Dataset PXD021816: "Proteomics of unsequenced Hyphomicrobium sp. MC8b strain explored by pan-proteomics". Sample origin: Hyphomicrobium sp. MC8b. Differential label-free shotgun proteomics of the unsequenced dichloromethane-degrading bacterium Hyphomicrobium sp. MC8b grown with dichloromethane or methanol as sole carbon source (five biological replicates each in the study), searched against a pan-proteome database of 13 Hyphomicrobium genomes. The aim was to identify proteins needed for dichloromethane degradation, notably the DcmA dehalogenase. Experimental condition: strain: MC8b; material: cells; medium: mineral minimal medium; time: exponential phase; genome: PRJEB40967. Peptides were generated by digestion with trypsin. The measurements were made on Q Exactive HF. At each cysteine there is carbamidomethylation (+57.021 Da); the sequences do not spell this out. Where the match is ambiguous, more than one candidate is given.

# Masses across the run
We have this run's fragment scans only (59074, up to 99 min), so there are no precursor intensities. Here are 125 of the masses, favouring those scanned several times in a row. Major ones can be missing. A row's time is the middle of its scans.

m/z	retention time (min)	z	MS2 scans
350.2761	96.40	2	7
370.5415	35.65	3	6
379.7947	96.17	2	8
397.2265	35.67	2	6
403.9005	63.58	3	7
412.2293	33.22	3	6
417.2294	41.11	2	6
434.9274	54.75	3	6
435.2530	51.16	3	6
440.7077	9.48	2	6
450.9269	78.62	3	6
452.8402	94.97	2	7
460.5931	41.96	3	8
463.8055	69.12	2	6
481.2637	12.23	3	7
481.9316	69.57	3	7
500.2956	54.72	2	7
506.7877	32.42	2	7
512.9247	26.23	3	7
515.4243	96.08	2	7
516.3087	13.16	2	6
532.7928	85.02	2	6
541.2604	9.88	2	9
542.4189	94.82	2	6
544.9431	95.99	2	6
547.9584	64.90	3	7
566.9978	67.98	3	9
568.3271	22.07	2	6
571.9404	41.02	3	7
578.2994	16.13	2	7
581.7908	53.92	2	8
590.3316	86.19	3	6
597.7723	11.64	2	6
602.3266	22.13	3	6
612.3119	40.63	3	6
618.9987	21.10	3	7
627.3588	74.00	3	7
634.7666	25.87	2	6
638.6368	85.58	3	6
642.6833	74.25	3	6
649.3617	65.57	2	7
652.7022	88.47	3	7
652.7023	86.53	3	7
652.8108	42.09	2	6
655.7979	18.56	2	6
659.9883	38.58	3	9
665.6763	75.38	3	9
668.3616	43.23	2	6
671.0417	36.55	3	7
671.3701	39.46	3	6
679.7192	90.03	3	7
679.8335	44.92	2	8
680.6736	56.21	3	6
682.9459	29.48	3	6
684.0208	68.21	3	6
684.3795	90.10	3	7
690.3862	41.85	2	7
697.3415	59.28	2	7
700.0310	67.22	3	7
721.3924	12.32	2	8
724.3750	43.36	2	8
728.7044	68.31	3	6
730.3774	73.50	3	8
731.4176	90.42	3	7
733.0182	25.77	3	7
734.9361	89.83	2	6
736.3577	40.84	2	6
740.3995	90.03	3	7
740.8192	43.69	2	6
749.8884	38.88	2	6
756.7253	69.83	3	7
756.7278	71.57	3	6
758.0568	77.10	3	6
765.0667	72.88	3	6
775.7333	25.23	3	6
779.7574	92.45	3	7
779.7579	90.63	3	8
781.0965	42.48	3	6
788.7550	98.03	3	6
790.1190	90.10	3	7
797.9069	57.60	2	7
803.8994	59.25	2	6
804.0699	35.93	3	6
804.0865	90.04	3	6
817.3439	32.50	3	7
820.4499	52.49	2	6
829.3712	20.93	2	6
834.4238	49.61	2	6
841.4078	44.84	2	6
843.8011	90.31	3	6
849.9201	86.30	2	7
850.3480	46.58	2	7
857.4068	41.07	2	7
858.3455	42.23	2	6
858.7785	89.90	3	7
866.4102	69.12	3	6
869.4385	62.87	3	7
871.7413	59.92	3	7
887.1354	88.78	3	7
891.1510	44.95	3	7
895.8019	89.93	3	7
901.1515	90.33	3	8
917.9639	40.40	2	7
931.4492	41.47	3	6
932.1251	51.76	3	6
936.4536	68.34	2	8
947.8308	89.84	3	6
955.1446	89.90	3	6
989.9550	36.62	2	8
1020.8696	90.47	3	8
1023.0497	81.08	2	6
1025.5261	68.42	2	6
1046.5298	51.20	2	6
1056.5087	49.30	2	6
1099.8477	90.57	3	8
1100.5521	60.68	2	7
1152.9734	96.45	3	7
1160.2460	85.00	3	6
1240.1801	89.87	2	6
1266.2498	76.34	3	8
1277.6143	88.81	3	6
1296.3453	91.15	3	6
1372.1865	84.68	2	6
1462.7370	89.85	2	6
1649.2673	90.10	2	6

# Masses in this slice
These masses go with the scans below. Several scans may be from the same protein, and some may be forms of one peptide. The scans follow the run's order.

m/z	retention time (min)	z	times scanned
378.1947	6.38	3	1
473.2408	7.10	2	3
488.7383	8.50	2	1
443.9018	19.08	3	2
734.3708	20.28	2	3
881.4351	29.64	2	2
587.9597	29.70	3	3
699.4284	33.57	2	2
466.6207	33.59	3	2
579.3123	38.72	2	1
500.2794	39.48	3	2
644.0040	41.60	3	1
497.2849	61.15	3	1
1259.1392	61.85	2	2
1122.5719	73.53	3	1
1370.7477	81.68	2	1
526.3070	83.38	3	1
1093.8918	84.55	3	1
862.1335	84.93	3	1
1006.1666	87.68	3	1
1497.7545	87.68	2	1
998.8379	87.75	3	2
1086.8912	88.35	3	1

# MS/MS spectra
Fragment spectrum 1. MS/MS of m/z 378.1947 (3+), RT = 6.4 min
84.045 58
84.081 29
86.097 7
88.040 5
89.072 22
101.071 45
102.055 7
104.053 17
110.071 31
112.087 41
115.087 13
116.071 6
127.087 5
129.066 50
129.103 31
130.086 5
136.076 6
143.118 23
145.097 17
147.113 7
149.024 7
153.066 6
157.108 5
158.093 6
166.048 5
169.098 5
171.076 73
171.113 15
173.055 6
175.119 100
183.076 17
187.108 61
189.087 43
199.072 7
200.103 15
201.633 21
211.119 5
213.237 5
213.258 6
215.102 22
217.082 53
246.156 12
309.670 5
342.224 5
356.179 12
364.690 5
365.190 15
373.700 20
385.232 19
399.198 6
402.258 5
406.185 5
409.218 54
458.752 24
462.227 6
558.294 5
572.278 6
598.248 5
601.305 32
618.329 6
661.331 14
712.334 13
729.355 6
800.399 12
Matches: {"TDVAQSEARR": "almost certain, 99%"}
Assigned peaks: {"y1": 175.119, "y3": 402.258, "y3^2+": 201.633, "y5": 618.329, "y5^2+": 309.670, "y6^2+": 373.700, "y7^2+": 409.218, "y8^2+": 458.752, "b2": 217.082, "y1-18": 157.108, "y1-17": 158.093, "y3-17": 385.232, "y5-17": 601.305, "y6-18^2+": 364.690, "y6-17^2+": 365.190, "y7-17": 800.399, "b2-18": 199.072, "a2": 189.087, "imm. E-18": 84.045, "imm. D": 88.040, "imm. Q": 101.071, "imm. E": 102.055, "imm. R-17": 112.087}

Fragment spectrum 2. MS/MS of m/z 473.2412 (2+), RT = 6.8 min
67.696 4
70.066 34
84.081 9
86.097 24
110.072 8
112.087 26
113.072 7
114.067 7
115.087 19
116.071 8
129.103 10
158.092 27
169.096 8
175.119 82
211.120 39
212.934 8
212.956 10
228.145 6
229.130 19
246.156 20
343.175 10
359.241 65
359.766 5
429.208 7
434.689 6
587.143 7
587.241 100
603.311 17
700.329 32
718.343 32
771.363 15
Matches: {"ARDEDIAR": "almost certain, 99%"}
Assigned peaks: {"y1": 175.119, "y2": 246.156, "y3": 359.241, "y5": 603.311, "y6": 718.343, "b2": 228.145, "b3": 343.175, "b5": 587.241, "b6": 700.329, "b7": 771.363, "y1-17": 158.092, "y2-17": 229.130, "y7-17^2+": 429.208, "b2-17": 211.120, "imm. L/I": 86.097, "imm. R-17": 112.087}

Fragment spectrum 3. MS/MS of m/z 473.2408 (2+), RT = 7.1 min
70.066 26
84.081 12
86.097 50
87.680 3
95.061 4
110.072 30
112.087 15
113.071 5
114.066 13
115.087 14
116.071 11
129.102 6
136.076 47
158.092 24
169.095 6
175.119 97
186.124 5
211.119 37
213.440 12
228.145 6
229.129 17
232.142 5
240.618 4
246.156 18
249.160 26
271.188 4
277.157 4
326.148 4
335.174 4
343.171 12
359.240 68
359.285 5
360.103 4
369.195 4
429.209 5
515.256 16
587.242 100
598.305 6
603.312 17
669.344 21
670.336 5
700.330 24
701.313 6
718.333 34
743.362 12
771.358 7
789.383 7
The same precursor as scan 2 and at about the same time. The peaks in common include that scan's b5, b6, b7, y1, y2, y3, y5 and y6.
Matches: {"ARDEDIAR": "almost certain, 99%"}
Assigned peaks: {"y1": 175.119, "y2": 246.156, "y3": 359.240, "y5": 603.312, "y6": 718.333, "b2": 228.145, "b3": 343.171, "b5": 587.242, "b6": 700.330, "b7": 771.358, "y1-17": 158.092, "y2-17": 229.129, "y6-17": 701.313, "y7-17^2+": 429.209, "b2-17": 211.119, "b3-17": 326.148, "a7": 743.362, "DED internal": 360.103, "imm. L/I": 86.097, "imm. R-17": 112.087}

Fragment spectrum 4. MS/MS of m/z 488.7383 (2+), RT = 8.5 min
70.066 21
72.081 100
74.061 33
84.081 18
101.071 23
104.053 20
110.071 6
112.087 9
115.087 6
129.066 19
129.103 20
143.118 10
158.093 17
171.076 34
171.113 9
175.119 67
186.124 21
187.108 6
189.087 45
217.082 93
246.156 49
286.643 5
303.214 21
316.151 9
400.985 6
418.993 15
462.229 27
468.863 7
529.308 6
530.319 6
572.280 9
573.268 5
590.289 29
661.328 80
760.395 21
Against scan 1, the neutral mass is about 156.10 Da lighter. Recurring here: that scan's b2 and y1. Shifted by that mass: scan 1's y3 to 246.156 (y2 here), y5 to 462.229 (y4 here).
Matches: {"TDVAQSEAR": "almost certain, 99%"}
Assigned peaks: {"y1": 175.119, "y2": 246.156, "y4": 462.229, "y5": 590.289, "y6": 661.328, "y7": 760.395, "b2": 217.082, "b3": 316.151, "y1-17": 158.093, "y5-18": 572.280, "y5-17": 573.268, "y5-18^2+": 286.643, "a1": 74.061, "a2": 189.087, "VA-28 internal": 143.118, "VA internal": 171.113, "imm. V": 72.081, "imm. Q": 101.071, "imm. R-17": 112.087}

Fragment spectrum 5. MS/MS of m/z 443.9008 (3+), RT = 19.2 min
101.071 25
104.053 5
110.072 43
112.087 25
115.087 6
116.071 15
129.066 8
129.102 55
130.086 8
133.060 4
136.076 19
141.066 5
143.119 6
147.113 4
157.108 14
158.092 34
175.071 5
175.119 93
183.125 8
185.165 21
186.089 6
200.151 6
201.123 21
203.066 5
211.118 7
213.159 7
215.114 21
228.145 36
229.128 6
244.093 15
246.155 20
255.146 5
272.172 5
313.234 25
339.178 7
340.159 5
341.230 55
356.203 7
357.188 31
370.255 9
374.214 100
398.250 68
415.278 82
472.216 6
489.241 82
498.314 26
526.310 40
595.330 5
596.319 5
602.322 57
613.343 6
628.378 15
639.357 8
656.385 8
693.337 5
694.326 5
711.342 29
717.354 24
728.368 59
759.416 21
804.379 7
Matches: {"R(me)AVGQSDLDQAR": "about even, 55%", "something else": "about even, 45%"}
Assigned peaks: {"y1": 175.119, "y2": 246.155, "y3": 374.214, "y4": 489.241, "y5": 602.322, "y6": 717.354, "y7": 804.379, "b3": 341.230, "b4": 398.250, "b5": 526.310, "b6": 613.343, "b7": 728.368, "y1-18": 157.108, "y1-17": 158.092, "y2-18": 228.145, "y2-17": 229.128, "y3-18": 356.203, "y3-17": 357.188, "y4-17": 472.216, "b5-17^2+": 255.146, "b6-18": 595.330, "b6-17": 596.319, "b7-17": 711.342, "a3": 313.234, "a4": 370.255, "a5": 498.314, "SD-28 internal": 175.071, "GQ internal": 186.089, "SD internal": 203.066, "DQ internal": 244.093, "imm. Q": 101.071, "imm. R-17": 112.087}

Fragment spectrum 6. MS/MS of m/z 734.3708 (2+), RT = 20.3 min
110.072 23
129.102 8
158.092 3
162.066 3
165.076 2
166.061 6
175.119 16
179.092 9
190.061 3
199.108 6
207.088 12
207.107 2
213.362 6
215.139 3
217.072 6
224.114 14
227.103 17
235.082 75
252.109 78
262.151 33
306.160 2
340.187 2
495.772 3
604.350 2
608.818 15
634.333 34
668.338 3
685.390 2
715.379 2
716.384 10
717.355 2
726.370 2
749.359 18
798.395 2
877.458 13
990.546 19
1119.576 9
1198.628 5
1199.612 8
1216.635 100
Matches: {"NHPELKDSQIMR": "almost certain, 99%"}
Assigned peaks: {"y1": 175.119, "y2": 306.160, "y5": 634.333, "y6": 749.359, "y7": 877.458, "y8": 990.546, "y8^2+": 495.772, "y9": 1119.576, "y10": 1216.635, "y10^2+": 608.818, "b2": 252.109, "y1-17": 158.092, "y10-18": 1198.628, "y10-17": 1199.612, "y11-18^2+": 668.338, "b2-17": 235.082, "a2": 224.114, "PE-28 internal": 199.108, "PE internal": 227.103, "PEL internal": 340.187, "imm. H": 110.072}

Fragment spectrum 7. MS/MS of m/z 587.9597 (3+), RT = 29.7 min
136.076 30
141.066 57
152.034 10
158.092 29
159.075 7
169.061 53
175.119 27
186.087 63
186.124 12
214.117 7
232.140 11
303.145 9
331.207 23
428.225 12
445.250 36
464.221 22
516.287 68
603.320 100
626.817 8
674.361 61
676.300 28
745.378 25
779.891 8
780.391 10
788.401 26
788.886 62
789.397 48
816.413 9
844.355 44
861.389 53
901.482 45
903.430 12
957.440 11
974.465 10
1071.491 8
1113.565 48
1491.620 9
Matches: unassigned

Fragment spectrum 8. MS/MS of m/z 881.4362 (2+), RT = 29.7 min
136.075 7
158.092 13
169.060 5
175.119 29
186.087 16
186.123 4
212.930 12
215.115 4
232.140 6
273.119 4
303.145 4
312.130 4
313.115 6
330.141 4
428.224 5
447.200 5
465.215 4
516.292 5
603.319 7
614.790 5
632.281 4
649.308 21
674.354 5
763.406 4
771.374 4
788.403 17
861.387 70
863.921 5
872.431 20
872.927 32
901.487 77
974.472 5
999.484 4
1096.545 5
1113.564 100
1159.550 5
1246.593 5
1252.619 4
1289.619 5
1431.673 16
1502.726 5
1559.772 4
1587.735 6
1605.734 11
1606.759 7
Matches: no confident match

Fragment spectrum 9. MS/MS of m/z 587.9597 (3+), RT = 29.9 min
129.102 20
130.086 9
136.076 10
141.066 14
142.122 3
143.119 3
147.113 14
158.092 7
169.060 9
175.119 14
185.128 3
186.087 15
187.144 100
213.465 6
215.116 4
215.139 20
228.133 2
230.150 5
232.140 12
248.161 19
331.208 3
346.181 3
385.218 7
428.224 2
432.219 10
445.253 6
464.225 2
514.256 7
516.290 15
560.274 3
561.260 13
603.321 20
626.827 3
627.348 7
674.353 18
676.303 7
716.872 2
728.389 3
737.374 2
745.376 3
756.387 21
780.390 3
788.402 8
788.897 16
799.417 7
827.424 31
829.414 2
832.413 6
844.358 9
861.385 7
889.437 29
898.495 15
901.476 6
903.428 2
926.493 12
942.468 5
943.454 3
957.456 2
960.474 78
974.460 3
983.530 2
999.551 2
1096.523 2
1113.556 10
Matches: unknown

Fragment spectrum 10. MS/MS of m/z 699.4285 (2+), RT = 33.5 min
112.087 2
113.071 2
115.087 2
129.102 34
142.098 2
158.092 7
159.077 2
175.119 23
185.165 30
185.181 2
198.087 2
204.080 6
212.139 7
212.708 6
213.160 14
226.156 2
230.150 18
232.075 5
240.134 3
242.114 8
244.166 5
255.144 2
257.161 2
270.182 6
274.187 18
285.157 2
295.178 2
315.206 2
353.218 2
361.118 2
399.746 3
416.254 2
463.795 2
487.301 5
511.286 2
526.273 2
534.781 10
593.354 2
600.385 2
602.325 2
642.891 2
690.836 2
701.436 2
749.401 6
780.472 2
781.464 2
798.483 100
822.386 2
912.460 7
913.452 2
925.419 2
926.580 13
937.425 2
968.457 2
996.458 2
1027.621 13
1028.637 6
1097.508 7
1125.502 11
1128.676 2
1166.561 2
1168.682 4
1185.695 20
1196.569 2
Matches: {"LVGTTKPTIAQIR": "almost certain, 99%"}
Assigned peaks: {"y1": 175.119, "y3": 416.254, "y4": 487.301, "y5": 600.385, "y6": 701.436, "y8": 926.580, "y8^2+": 463.795, "y9": 1027.621, "y10": 1128.676, "y11": 1185.695, "y11^2+": 593.354, "y12^2+": 642.891, "b2": 213.160, "b3": 270.182, "b8": 798.483, "b8^2+": 399.746, "y1-17": 158.092, "y7-17": 781.464, "y11-17": 1168.682, "b4-18": 353.218, "b8-18": 780.472, "a2": 185.165, "GT internal": 159.077, "TK-18 internal": 212.139, "KP internal": 226.156, "TK internal": 230.150, "PTIAQ internal": 511.286, "imm. R-17": 112.087}
Further peaks fit a co-eluting peptide: GSADRYFQAEVR (2+, m/z 699.84): y2 274.187, y5 602.325, y6 749.401, y7 912.460, b8 925.419, b9 996.458, b10 1125.502

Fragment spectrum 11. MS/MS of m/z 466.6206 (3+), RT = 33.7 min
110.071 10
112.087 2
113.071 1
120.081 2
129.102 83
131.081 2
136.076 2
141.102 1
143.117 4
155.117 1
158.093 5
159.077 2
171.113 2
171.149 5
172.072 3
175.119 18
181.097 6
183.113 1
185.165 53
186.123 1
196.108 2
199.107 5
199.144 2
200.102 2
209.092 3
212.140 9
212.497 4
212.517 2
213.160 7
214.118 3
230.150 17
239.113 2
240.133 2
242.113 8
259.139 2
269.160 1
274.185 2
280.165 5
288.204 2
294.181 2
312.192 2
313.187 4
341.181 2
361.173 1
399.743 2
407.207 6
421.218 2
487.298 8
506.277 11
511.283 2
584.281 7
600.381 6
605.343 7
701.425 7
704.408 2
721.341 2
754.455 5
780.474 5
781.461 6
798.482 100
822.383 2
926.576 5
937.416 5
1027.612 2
Same neutral mass as scan 10, in a different charge state and at about the same time. The peaks in common include that scan's b2, b8, b8^2+, y1, y4, y6, y8 and y9.
Matches: {"LVGTTKPTIAQIR": "almost certain, 99%"}
Assigned peaks: {"y1": 175.119, "y2": 288.204, "y4": 487.298, "y6": 701.425, "y8": 926.576, "y9": 1027.612, "b2": 213.160, "b6": 600.381, "b8": 798.482, "b8^2+": 399.743, "y1-17": 158.093, "b8-18": 780.474, "b8-17": 781.461, "a2": 185.165, "GT-28 internal": 131.081, "GT internal": 159.077, "PT-28 internal": 171.113, "PT-18 internal": 181.097, "PT internal": 199.107, "AQ internal": 200.102, "TK-18 internal": 212.140, "TK internal": 230.150, "PTI-18 internal": 294.181, "PTI internal": 312.192, "IAQ internal": 313.187, "imm. R-17": 112.087}

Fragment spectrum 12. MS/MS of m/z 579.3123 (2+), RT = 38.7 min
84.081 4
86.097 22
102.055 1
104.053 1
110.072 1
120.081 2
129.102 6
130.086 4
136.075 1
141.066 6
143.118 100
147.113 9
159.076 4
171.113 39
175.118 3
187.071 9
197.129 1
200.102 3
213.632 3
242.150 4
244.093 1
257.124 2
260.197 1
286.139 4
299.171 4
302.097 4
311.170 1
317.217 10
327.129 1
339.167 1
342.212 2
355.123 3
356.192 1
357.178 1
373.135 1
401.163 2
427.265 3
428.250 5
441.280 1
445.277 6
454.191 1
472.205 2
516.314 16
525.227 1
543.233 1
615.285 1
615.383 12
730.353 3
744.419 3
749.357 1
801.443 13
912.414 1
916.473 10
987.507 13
Matches: {"GIADGEVAQGIK": "almost certain, 99%"}
Assigned peaks: {"y1": 147.113, "y2": 260.197, "y3": 317.217, "y4": 445.277, "y5": 516.314, "y6": 615.383, "y7": 744.419, "y8": 801.443, "y9": 916.473, "y10": 987.507, "b2": 171.113, "b3": 242.150, "b4": 357.178, "b6": 543.233, "y1-18": 129.102, "y1-17": 130.086, "y4-18": 427.265, "y4-17": 428.250, "b4-18": 339.167, "b6-18": 525.227, "a2": 143.118, "AD-28 internal": 159.076, "AD internal": 187.071, "AQ internal": 200.102, "ADG internal": 244.093, "AQG internal": 257.124, "GEV internal": 286.139, "VAQ internal": 299.171, "DGE internal": 302.097, "VAQG internal": 356.192, "ADGE internal": 373.135, "imm. K-17": 84.081, "imm. L/I": 86.097, "imm. E": 102.055}

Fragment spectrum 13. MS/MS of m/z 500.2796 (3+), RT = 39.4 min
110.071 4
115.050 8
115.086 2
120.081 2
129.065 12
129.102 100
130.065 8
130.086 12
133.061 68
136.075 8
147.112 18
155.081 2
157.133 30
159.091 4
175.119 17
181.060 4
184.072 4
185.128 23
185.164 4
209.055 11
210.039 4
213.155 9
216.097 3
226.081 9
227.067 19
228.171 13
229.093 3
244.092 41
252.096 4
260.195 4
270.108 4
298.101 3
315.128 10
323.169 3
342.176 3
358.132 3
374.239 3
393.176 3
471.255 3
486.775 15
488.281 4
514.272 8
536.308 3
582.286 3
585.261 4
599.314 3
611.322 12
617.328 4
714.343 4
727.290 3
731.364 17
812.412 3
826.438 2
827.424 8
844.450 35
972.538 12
Matches: {"DQAIVKLNENNLK": "almost certain, 99%"}
Assigned peaks: {"y1": 147.112, "y2": 260.195, "y3": 374.239, "y4": 488.281, "y5": 617.328, "y6": 731.364, "y7": 844.450, "y8": 972.538, "y8^2+": 486.775, "y9^2+": 536.308, "b2": 244.092, "b3": 315.128, "y1-18": 129.102, "y1-17": 130.086, "y4-17": 471.255, "y5-18": 599.314, "y6-17": 714.343, "y7-18": 826.438, "y7-17": 827.424, "b2-18": 226.081, "b2-17": 227.067, "b3-17": 298.101, "a2": 216.097, "NNL internal": 342.176, "NEN internal": 358.132}

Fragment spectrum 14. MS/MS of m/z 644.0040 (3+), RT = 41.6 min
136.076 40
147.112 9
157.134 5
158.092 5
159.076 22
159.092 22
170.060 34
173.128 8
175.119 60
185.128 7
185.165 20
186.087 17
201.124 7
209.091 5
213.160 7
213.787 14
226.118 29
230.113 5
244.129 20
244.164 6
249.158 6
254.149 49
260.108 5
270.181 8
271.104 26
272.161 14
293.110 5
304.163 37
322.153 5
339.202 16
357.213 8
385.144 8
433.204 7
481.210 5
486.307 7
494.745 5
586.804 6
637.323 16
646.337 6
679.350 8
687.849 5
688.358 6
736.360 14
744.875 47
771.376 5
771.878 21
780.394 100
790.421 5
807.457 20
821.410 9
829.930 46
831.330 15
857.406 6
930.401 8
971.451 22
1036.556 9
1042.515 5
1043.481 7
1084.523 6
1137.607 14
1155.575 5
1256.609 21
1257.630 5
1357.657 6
Matches: {"ASIVANTTALNGVREEER": "almost certain, 99%"}
Assigned peaks: {"y1": 175.119, "y2": 304.163, "y3": 433.204, "y8^2+": 494.745, "y10^2+": 586.804, "y11^2+": 637.323, "y12^2+": 687.849, "y13^2+": 744.875, "y14^2+": 780.394, "y15^2+": 829.930, "b2": 159.076, "b3": 272.161, "y1-17": 158.092, "y7-17": 857.406, "y8-17": 971.451, "y10-17": 1155.575, "y11-17": 1256.609, "y12-17": 1357.657, "y13-17^2+": 736.360, "y14-18^2+": 771.376, "y14-17^2+": 771.878, "y15-17^2+": 821.410, "b3-18": 254.149, "a3": 244.164, "AL-28 internal": 157.134, "SI-28 internal": 173.128, "AL internal": 185.128, "IV-28 internal": 185.165, "AN internal": 186.087, "SI internal": 201.124, "IV internal": 213.160}

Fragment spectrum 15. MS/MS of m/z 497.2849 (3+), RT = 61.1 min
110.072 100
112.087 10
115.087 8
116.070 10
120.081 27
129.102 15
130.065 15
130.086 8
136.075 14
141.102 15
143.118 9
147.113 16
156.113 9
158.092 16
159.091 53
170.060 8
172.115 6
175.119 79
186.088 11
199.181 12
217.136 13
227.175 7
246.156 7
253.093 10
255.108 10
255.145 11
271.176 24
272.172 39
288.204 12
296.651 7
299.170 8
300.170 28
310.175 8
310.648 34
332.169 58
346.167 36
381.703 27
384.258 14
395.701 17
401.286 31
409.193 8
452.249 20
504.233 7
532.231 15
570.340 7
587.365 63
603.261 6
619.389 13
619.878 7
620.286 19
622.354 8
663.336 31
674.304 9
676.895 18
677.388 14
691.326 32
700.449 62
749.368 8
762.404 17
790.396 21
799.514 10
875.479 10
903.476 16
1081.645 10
Matches: {"HDRPNAVLWILR": "about even, 50%", "HDRPNAVLWLLR": "about even, 50%"}
These differ only by I and L, which have the same mass.
Assigned peaks (best match): {"y1": 175.119, "y2": 288.204, "y3": 401.286, "y4": 587.365, "y5": 700.449, "y6": 799.514, "y9": 1081.645, "y11^2+": 676.895, "b2": 253.093, "b3": 409.193, "b5": 620.286, "b5^2+": 310.648, "b6": 691.326, "b6^2+": 346.167, "b7": 790.396, "b7^2+": 395.701, "b8": 903.476, "b8^2+": 452.249, "y1-17": 158.092, "y2-17": 271.176, "y3-17": 384.258, "y4-17": 570.340, "b5-17": 603.261, "b6-17": 674.304, "a6": 663.336, "a7": 762.404, "a8": 875.479, "NA internal": 186.088, "IL-28 internal": 199.181, "IL internal": 227.175, "LW internal": 300.170, "imm. H": 110.072, "imm. R-17": 112.087, "imm. W": 159.091}

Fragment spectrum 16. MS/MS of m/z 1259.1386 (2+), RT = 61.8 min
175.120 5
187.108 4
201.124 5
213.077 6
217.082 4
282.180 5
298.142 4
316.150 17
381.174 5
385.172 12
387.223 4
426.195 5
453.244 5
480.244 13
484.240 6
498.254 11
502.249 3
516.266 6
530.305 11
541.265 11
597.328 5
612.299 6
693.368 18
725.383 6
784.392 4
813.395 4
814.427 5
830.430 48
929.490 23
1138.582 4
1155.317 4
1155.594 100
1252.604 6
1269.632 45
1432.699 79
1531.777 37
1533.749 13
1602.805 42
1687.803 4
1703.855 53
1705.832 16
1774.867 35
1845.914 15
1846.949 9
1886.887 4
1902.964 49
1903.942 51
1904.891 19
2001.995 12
Matches: not identified

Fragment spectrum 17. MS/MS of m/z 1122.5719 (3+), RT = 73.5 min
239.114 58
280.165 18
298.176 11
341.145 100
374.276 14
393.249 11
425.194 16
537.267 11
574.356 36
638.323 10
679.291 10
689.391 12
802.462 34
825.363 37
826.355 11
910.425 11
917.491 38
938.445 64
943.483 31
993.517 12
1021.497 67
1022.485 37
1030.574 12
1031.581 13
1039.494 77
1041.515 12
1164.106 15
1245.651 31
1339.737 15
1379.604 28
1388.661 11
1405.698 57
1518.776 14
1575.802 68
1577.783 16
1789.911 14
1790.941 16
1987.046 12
Matches: {"THWNSAQLTPQDPVTLGLCSQIDLDAEVKK as its M+1 isotope": "highly likely, 95%"}
Assigned peaks: {"y3": 374.276, "y5": 574.356, "y6": 689.391, "y7": 802.462, "y8": 917.491, "y9": 1030.574, "y11": 1245.651, "y12": 1405.698, "y13": 1518.776, "y14": 1575.802, "y18^2+": 993.517, "b2": 239.114, "b3": 425.194, "b7": 825.363, "b8": 938.445, "b9": 1039.494, "y12-17": 1388.661, "b6-18": 679.291, "b9-18": 1021.497, "PVT-18 internal": 280.165, "PVT internal": 298.176, "PQD internal": 341.145, "PQDPV internal": 537.267, "y9 isotope": 1031.581}

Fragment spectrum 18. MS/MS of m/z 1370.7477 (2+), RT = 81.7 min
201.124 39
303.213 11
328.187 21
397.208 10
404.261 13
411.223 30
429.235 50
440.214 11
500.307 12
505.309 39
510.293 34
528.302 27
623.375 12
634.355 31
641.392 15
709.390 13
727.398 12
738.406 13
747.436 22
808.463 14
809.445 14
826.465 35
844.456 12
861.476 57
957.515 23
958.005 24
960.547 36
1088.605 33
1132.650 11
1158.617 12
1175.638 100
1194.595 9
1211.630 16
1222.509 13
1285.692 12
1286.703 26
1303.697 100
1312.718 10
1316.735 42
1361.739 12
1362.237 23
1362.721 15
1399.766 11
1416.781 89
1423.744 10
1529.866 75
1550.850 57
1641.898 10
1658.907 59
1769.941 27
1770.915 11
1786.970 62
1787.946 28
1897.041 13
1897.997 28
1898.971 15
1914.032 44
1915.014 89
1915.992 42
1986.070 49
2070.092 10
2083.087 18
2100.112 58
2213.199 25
Matches: {"TVLDVLNAQQELLQSQVNLETTKR": "almost certain, 99%"}
Assigned peaks: {"y2": 303.213, "y3": 404.261, "y4": 505.309, "y5": 634.355, "y6": 747.436, "y7": 861.476, "y8": 960.547, "y9": 1088.605, "y10": 1175.638, "y11": 1303.697, "y12": 1416.781, "y13": 1529.866, "y14": 1658.907, "y15": 1786.970, "y16": 1915.014, "y17": 1986.070, "y18": 2100.112, "y19": 2213.199, "b2": 201.124, "b4": 429.235, "b5": 528.302, "b6": 641.392, "b8": 826.465, "b11": 1211.630, "y7-17": 844.456, "y10-17": 1158.617, "y11-18": 1285.692, "y12-17": 1399.766, "y15-17": 1769.941, "y16-17": 1897.997, "y18-17": 2083.087, "b4-18": 411.223, "b5-18": 510.293, "b6-18": 623.375, "b7-17": 738.406, "b8-18": 808.463, "b8-17": 809.445, "b11-17": 1194.595, "a5": 500.307, "precursor-18^2+": 1361.739, "precursor-17^2+": 1362.237, "VLD internal": 328.187}

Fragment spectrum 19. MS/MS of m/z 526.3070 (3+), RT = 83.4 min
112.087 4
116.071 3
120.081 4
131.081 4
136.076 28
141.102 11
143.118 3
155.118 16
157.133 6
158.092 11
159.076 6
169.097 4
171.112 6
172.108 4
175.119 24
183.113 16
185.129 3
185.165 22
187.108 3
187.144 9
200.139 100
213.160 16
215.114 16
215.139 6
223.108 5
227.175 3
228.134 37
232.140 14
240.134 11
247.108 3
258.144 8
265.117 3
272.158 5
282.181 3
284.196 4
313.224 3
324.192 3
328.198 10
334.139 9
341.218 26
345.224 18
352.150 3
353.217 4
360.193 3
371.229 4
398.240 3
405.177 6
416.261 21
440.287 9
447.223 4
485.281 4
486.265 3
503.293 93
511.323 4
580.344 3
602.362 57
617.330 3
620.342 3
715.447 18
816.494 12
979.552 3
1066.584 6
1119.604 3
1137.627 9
Matches: {"NILVASYTLVSAIGR": "almost certain, 99%"}
Assigned peaks: {"y1": 175.119, "y2": 232.140, "y3": 345.224, "y4": 416.261, "y5": 503.293, "y6": 602.362, "y7": 715.447, "y8": 816.494, "y9": 979.552, "y10": 1066.584, "y11": 1137.627, "b2": 228.134, "b3": 341.218, "b4": 440.287, "b5": 511.323, "y1-17": 158.092, "y2-17": 215.114, "y3-17": 328.198, "y5-18": 485.281, "y5-17": 486.265, "b3-17": 324.192, "b6-18": 580.344, "a2": 200.139, "a3": 313.224, "AS-28 internal": 131.081, "VA-28 internal": 143.118, "AI-28 internal": 157.133, "AS internal": 159.076, "VS-18 internal": 169.097, "VA internal": 171.112, "AI internal": 185.129, "LV-28 internal": 185.165, "VS internal": 187.108, "TL-28 internal": 187.144, "LV internal": 213.160, "TL internal": 215.139, "IL internal": 227.175, "VAS-18 internal": 240.134, "YT-18 internal": 247.108, "VAS internal": 258.144, "YT internal": 265.117, "SAI internal": 272.158, "LVA internal": 284.196, "SYT-18 internal": 334.139, "SYT internal": 352.150, "LVAS internal": 371.229, "imm. R-17": 112.087, "imm. Y": 136.076}

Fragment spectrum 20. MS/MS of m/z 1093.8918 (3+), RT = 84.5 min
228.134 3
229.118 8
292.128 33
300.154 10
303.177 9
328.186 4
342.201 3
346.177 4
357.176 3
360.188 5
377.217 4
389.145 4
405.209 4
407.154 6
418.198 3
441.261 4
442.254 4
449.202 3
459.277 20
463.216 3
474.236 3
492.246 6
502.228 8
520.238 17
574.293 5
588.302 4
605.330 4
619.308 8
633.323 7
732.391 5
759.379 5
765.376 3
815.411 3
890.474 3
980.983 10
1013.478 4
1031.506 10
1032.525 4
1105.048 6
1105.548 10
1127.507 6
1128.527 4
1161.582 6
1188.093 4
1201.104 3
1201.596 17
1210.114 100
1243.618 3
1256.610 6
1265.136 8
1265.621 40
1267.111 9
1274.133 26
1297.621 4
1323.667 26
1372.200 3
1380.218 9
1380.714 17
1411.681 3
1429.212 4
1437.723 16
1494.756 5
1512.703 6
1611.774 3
Matches: {"GYALDLVQPLFTGFQVTNAVNAAEANDRAGR as its M+1 isotope": "almost certain, 99%"}
Assigned peaks: {"y3": 303.177, "y4": 459.277, "y7": 759.379, "y12": 1243.618, "y15^2+": 765.376, "y19^2+": 980.983, "y20^2+": 1031.506, "y21^2+": 1105.048, "y22^2+": 1161.582, "y23^2+": 1210.114, "y24^2+": 1274.133, "y25^2+": 1323.667, "y26^2+": 1380.218, "y27^2+": 1437.723, "b3": 292.128, "b4": 405.209, "b5": 520.238, "b6": 633.323, "b7": 732.391, "y4-17": 442.254, "y10-17": 1013.478, "y11-17": 1127.507, "y13-17": 1297.621, "y14-17": 1411.681, "y15-17": 1512.703, "y16-17": 1611.774, "y23-18^2+": 1201.104, "y23-17^2+": 1201.596, "y24-18^2+": 1265.136, "y24-17^2+": 1265.621, "y27-17^2+": 1429.212, "b5-18": 502.228, "a4": 377.217, "a5": 492.246, "a6": 605.330, "VQ internal": 228.134, "LD internal": 229.118, "ALD internal": 300.154, "DLV internal": 328.186, "LDL internal": 342.201, "YALD internal": 463.216, "y21^2+ isotope": 1105.548, "y26^2+ isotope": 1380.714}

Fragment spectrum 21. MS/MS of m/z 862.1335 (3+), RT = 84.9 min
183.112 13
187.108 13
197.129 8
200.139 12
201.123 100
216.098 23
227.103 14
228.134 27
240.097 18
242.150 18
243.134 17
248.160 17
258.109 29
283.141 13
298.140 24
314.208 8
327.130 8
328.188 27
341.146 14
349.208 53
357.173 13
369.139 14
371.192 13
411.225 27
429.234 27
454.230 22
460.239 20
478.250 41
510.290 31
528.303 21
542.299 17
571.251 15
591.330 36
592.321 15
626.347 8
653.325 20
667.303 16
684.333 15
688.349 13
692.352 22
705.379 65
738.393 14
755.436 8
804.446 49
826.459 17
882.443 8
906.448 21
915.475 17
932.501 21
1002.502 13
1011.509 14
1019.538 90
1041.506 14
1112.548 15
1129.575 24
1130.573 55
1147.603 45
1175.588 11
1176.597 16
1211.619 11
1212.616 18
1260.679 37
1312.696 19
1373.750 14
Against scan 18, this peptide measures about 156.10 Da lighter. The peaks in common include that scan's b2, b4, b5, b8 and b11. Shifted by that mass: scan 18's y3 to 248.160 (y2 here), y4 to 349.208 (y3 here), y5 to 478.250 (y4 here), y6 to 591.330 (y5 here), y7 to 705.379 (y6 here).
Matches: {"TVLDVLNAQQELLQSQVNLETTK": "almost certain, 99%"}
Assigned peaks: {"y2": 248.160, "y3": 349.208, "y4": 478.250, "y5": 591.330, "y6": 705.379, "y7": 804.446, "y8": 932.501, "y9": 1019.538, "y10": 1147.603, "y11": 1260.679, "y12": 1373.750, "y16^2+": 915.475, "b2": 201.123, "b3": 314.208, "b4": 429.234, "b5": 528.303, "b7": 755.436, "b8": 826.459, "b11": 1211.619, "y4-18": 460.239, "y6-17": 688.349, "y9-17": 1002.502, "y10-18": 1129.575, "y10-17": 1130.573, "b2-18": 183.112, "b4-18": 411.225, "b5-18": 510.290, "b7-17": 738.393, "LN-28 internal": 200.139, "QS internal": 216.098, "LN internal": 228.134, "QE-18 internal": 240.097, "LQ internal": 242.150, "EL internal": 243.134, "QE internal": 258.109, "VLD internal": 328.188, "QEL internal": 371.192}

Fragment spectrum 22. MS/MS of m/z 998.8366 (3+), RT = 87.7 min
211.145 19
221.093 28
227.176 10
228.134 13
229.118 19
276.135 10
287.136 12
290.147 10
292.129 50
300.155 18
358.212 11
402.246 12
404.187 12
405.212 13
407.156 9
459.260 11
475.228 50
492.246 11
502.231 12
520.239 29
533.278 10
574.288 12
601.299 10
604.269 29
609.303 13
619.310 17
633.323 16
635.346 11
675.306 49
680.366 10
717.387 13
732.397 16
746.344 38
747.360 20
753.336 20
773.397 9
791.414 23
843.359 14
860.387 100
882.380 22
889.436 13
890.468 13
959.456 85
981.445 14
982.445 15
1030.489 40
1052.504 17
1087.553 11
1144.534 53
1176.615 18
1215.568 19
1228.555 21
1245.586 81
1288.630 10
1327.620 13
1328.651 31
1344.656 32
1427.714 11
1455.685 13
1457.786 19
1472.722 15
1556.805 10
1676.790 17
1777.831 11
Matches: {"GYALDLVQPLFTGFQVTNAVNAAEANDR": "almost certain, 99%"}
Assigned peaks: {"y2": 290.147, "y3": 404.187, "y4": 475.228, "y5": 604.269, "y6": 675.306, "y7": 746.344, "y8": 860.387, "y9": 959.456, "y10": 1030.489, "y11": 1144.534, "y12": 1245.586, "y13": 1344.656, "y14": 1472.722, "y16": 1676.790, "y17": 1777.831, "y17^2+": 889.436, "b2": 221.093, "b3": 292.129, "b4": 405.212, "b5": 520.239, "b6": 633.323, "b7": 732.397, "y8-17": 843.359, "y12-17": 1228.555, "y13-17": 1327.620, "y14-17": 1455.685, "b5-18": 502.231, "a5": 492.246, "PL internal": 211.145, "VQ internal": 228.134, "LD internal": 229.118, "FQ internal": 276.135, "TNA internal": 287.136, "ALD internal": 300.155, "PLF internal": 358.212, "PLFT internal": 459.260}

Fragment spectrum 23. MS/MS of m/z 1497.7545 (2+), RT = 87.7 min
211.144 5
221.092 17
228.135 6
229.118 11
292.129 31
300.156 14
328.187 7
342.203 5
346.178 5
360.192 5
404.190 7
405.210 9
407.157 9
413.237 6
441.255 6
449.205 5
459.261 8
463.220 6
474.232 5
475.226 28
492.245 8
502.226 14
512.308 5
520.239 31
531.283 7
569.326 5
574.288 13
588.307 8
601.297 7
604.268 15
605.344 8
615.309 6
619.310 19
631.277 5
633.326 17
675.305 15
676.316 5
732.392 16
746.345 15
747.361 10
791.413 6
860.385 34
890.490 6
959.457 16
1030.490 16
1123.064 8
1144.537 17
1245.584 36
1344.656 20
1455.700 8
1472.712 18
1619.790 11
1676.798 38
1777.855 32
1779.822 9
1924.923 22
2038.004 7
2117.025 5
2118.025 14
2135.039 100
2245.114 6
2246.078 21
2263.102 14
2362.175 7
The same neutral mass as scan 22, in a different charge state and at about the same time. Shared peaks include scan 22's y9, y10, y11, y12, y13, y14, y16 and y17.
Matches: {"GYALDLVQPLFTGFQVTNAVNAAEANDR": "almost certain, 99%"}
Assigned peaks: {"y3": 404.190, "y4": 475.226, "y5": 604.268, "y6": 675.305, "y7": 746.345, "y8": 860.385, "y9": 959.457, "y10": 1030.490, "y11": 1144.537, "y12": 1245.584, "y13": 1344.656, "y14": 1472.712, "y15": 1619.790, "y16": 1676.798, "y17": 1777.855, "y18": 1924.923, "y19": 2038.004, "y20": 2135.039, "y21": 2263.102, "y22": 2362.175, "b2": 221.092, "b3": 292.129, "b4": 405.210, "b5": 520.239, "b6": 633.326, "b7": 732.392, "y14-17": 1455.700, "y20-18": 2117.025, "y20-17": 2118.025, "y21-18": 2245.114, "y21-17": 2246.078, "y21-18^2+": 1123.064, "b5-18": 502.226, "b6-18": 615.309, "a5": 492.245, "PL internal": 211.144, "VQ internal": 228.135, "LD internal": 229.118, "ALD internal": 300.156, "DLV internal": 328.187, "LDL internal": 342.203, "ALDL internal": 413.237, "PLFT internal": 459.261, "YALD internal": 463.220}

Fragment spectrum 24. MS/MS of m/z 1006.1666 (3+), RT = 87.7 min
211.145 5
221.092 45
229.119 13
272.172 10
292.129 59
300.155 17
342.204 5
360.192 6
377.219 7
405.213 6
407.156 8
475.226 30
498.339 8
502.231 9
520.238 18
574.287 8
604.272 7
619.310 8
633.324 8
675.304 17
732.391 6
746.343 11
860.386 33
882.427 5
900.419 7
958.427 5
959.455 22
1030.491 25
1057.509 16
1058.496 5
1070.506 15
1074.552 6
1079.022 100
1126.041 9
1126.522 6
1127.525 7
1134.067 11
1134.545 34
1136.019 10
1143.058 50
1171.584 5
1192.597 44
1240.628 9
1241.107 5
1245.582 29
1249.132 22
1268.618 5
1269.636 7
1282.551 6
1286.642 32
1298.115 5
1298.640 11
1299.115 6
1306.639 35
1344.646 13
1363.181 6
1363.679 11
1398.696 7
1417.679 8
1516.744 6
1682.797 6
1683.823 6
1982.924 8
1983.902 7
Matches: not identified

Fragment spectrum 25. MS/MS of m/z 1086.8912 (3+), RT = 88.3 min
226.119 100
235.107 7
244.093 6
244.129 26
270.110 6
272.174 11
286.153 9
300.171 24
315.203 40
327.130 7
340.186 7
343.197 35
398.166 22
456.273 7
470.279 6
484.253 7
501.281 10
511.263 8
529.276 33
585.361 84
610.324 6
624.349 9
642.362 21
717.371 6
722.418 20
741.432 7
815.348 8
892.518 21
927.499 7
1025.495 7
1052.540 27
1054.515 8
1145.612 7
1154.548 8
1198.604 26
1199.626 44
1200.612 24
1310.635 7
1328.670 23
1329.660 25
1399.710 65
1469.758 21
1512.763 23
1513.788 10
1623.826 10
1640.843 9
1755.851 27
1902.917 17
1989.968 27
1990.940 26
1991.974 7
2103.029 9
Matches: {"ATAVWLVENTALSFDQIAEFCGLHPLEVK": "almost certain, 99%"}
Assigned peaks: {"y5": 585.361, "y6": 722.418, "y8": 892.518, "y9": 1052.540, "y10": 1199.626, "y11": 1328.670, "y12": 1399.710, "y13": 1512.763, "y14": 1640.843, "y15": 1755.851, "y16": 1902.917, "y17": 1989.968, "y18": 2103.029, "b3": 244.129, "b4": 343.197, "b5": 529.276, "b6": 642.362, "b7": 741.432, "y11-18": 1310.635, "y14-17": 1623.826, "b3-18": 226.119, "b5-18": 511.263, "b6-18": 624.349, "a4": 315.203, "a5": 501.281, "SF internal": 235.107, "EN internal": 244.093, "WL-28 internal": 272.174, "VW internal": 286.153, "WL internal": 300.171, "PLE internal": 340.186, "AVWL internal": 470.279}

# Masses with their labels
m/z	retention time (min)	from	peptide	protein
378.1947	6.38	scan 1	TDVAQSEARR	Outer membrane protein (A0A1I7NEL3)
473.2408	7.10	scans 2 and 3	ARDEDIAR	Outer membrane protein (A0A1I7NEL3)
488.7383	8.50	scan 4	TDVAQSEAR	Outer membrane protein (A0A1I7NEL3)
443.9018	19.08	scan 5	R(me)AVGQSDLDQAR (uncertain)	a variant or close relative of Outer membrane protein (A0A1I7NEL3), if the peptide is right
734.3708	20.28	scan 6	NHPELKDSQIMR	Putative cytoplasmic protein (N0B632)
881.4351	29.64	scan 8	no label	-
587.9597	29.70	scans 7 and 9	no label	-
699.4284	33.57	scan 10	LVGTTKPTIAQIR	Putative cytoplasmic protein (N0B632)
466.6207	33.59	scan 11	LVGTTKPTIAQIR	Putative cytoplasmic protein (N0B632)
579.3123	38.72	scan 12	GIADGEVAQGIK	Putative cytoplasmic protein (N0B632)
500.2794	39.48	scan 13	DQAIVKLNENNLK	Outer membrane protein (A0A1I7NEL3)
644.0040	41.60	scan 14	ASIVANTTALNGVREEER	Outer membrane protein (A0A1I7NEL3)
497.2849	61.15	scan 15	HDRPNAVLWILR (I or L uncertain)	Putative cytoplasmic protein (N0B632)
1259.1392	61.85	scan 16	no label	-
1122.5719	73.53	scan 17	THWNSAQLTPQDPVTLGLCSQIDLDAEVKK as its M+1 isotope	Putative cytoplasmic protein (N0B632)
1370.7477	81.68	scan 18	TVLDVLNAQQELLQSQVNLETTKR	Outer membrane protein (A0A1I7NEL3)
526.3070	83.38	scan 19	NILVASYTLVSAIGR	a variant or close relative of Outer membrane protein (A0A1I7NEL3)
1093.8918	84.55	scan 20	GYALDLVQPLFTGFQVTNAVNAAEANDRAGR as its M+1 isotope	Outer membrane protein (A0A1I7NEL3)
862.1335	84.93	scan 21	TVLDVLNAQQELLQSQVNLETTK	Outer membrane protein (A0A1I7NEL3)
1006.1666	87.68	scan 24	no label	-
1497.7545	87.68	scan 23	GYALDLVQPLFTGFQVTNAVNAAEANDR	Outer membrane protein (A0A1I7NEL3)
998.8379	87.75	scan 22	GYALDLVQPLFTGFQVTNAVNAAEANDR	Outer membrane protein (A0A1I7NEL3)
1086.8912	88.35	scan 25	ATAVWLVENTALSFDQIAEFCGLHPLEVK	Putative cytoplasmic protein (N0B632)

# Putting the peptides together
- Scans 1, 2, 3, 4, 13, 14, 18, 19, 20, 21, 22 and 23: 10 peptides of Outer membrane protein (SAMN04488557_1836, A0A1I7NEL3, Hyphomicrobium facile) or of its close relatives. Scan 5 may belong here too.
- Scans 6, 10, 11, 12, 15, 17 and 25: 6 peptides of Putative cytoplasmic protein (HYPDE_36638, N0B632, Hyphomicrobium denitrificans). These scans cover residues 11-51, 105-141 and 144-173 of its 261 residues.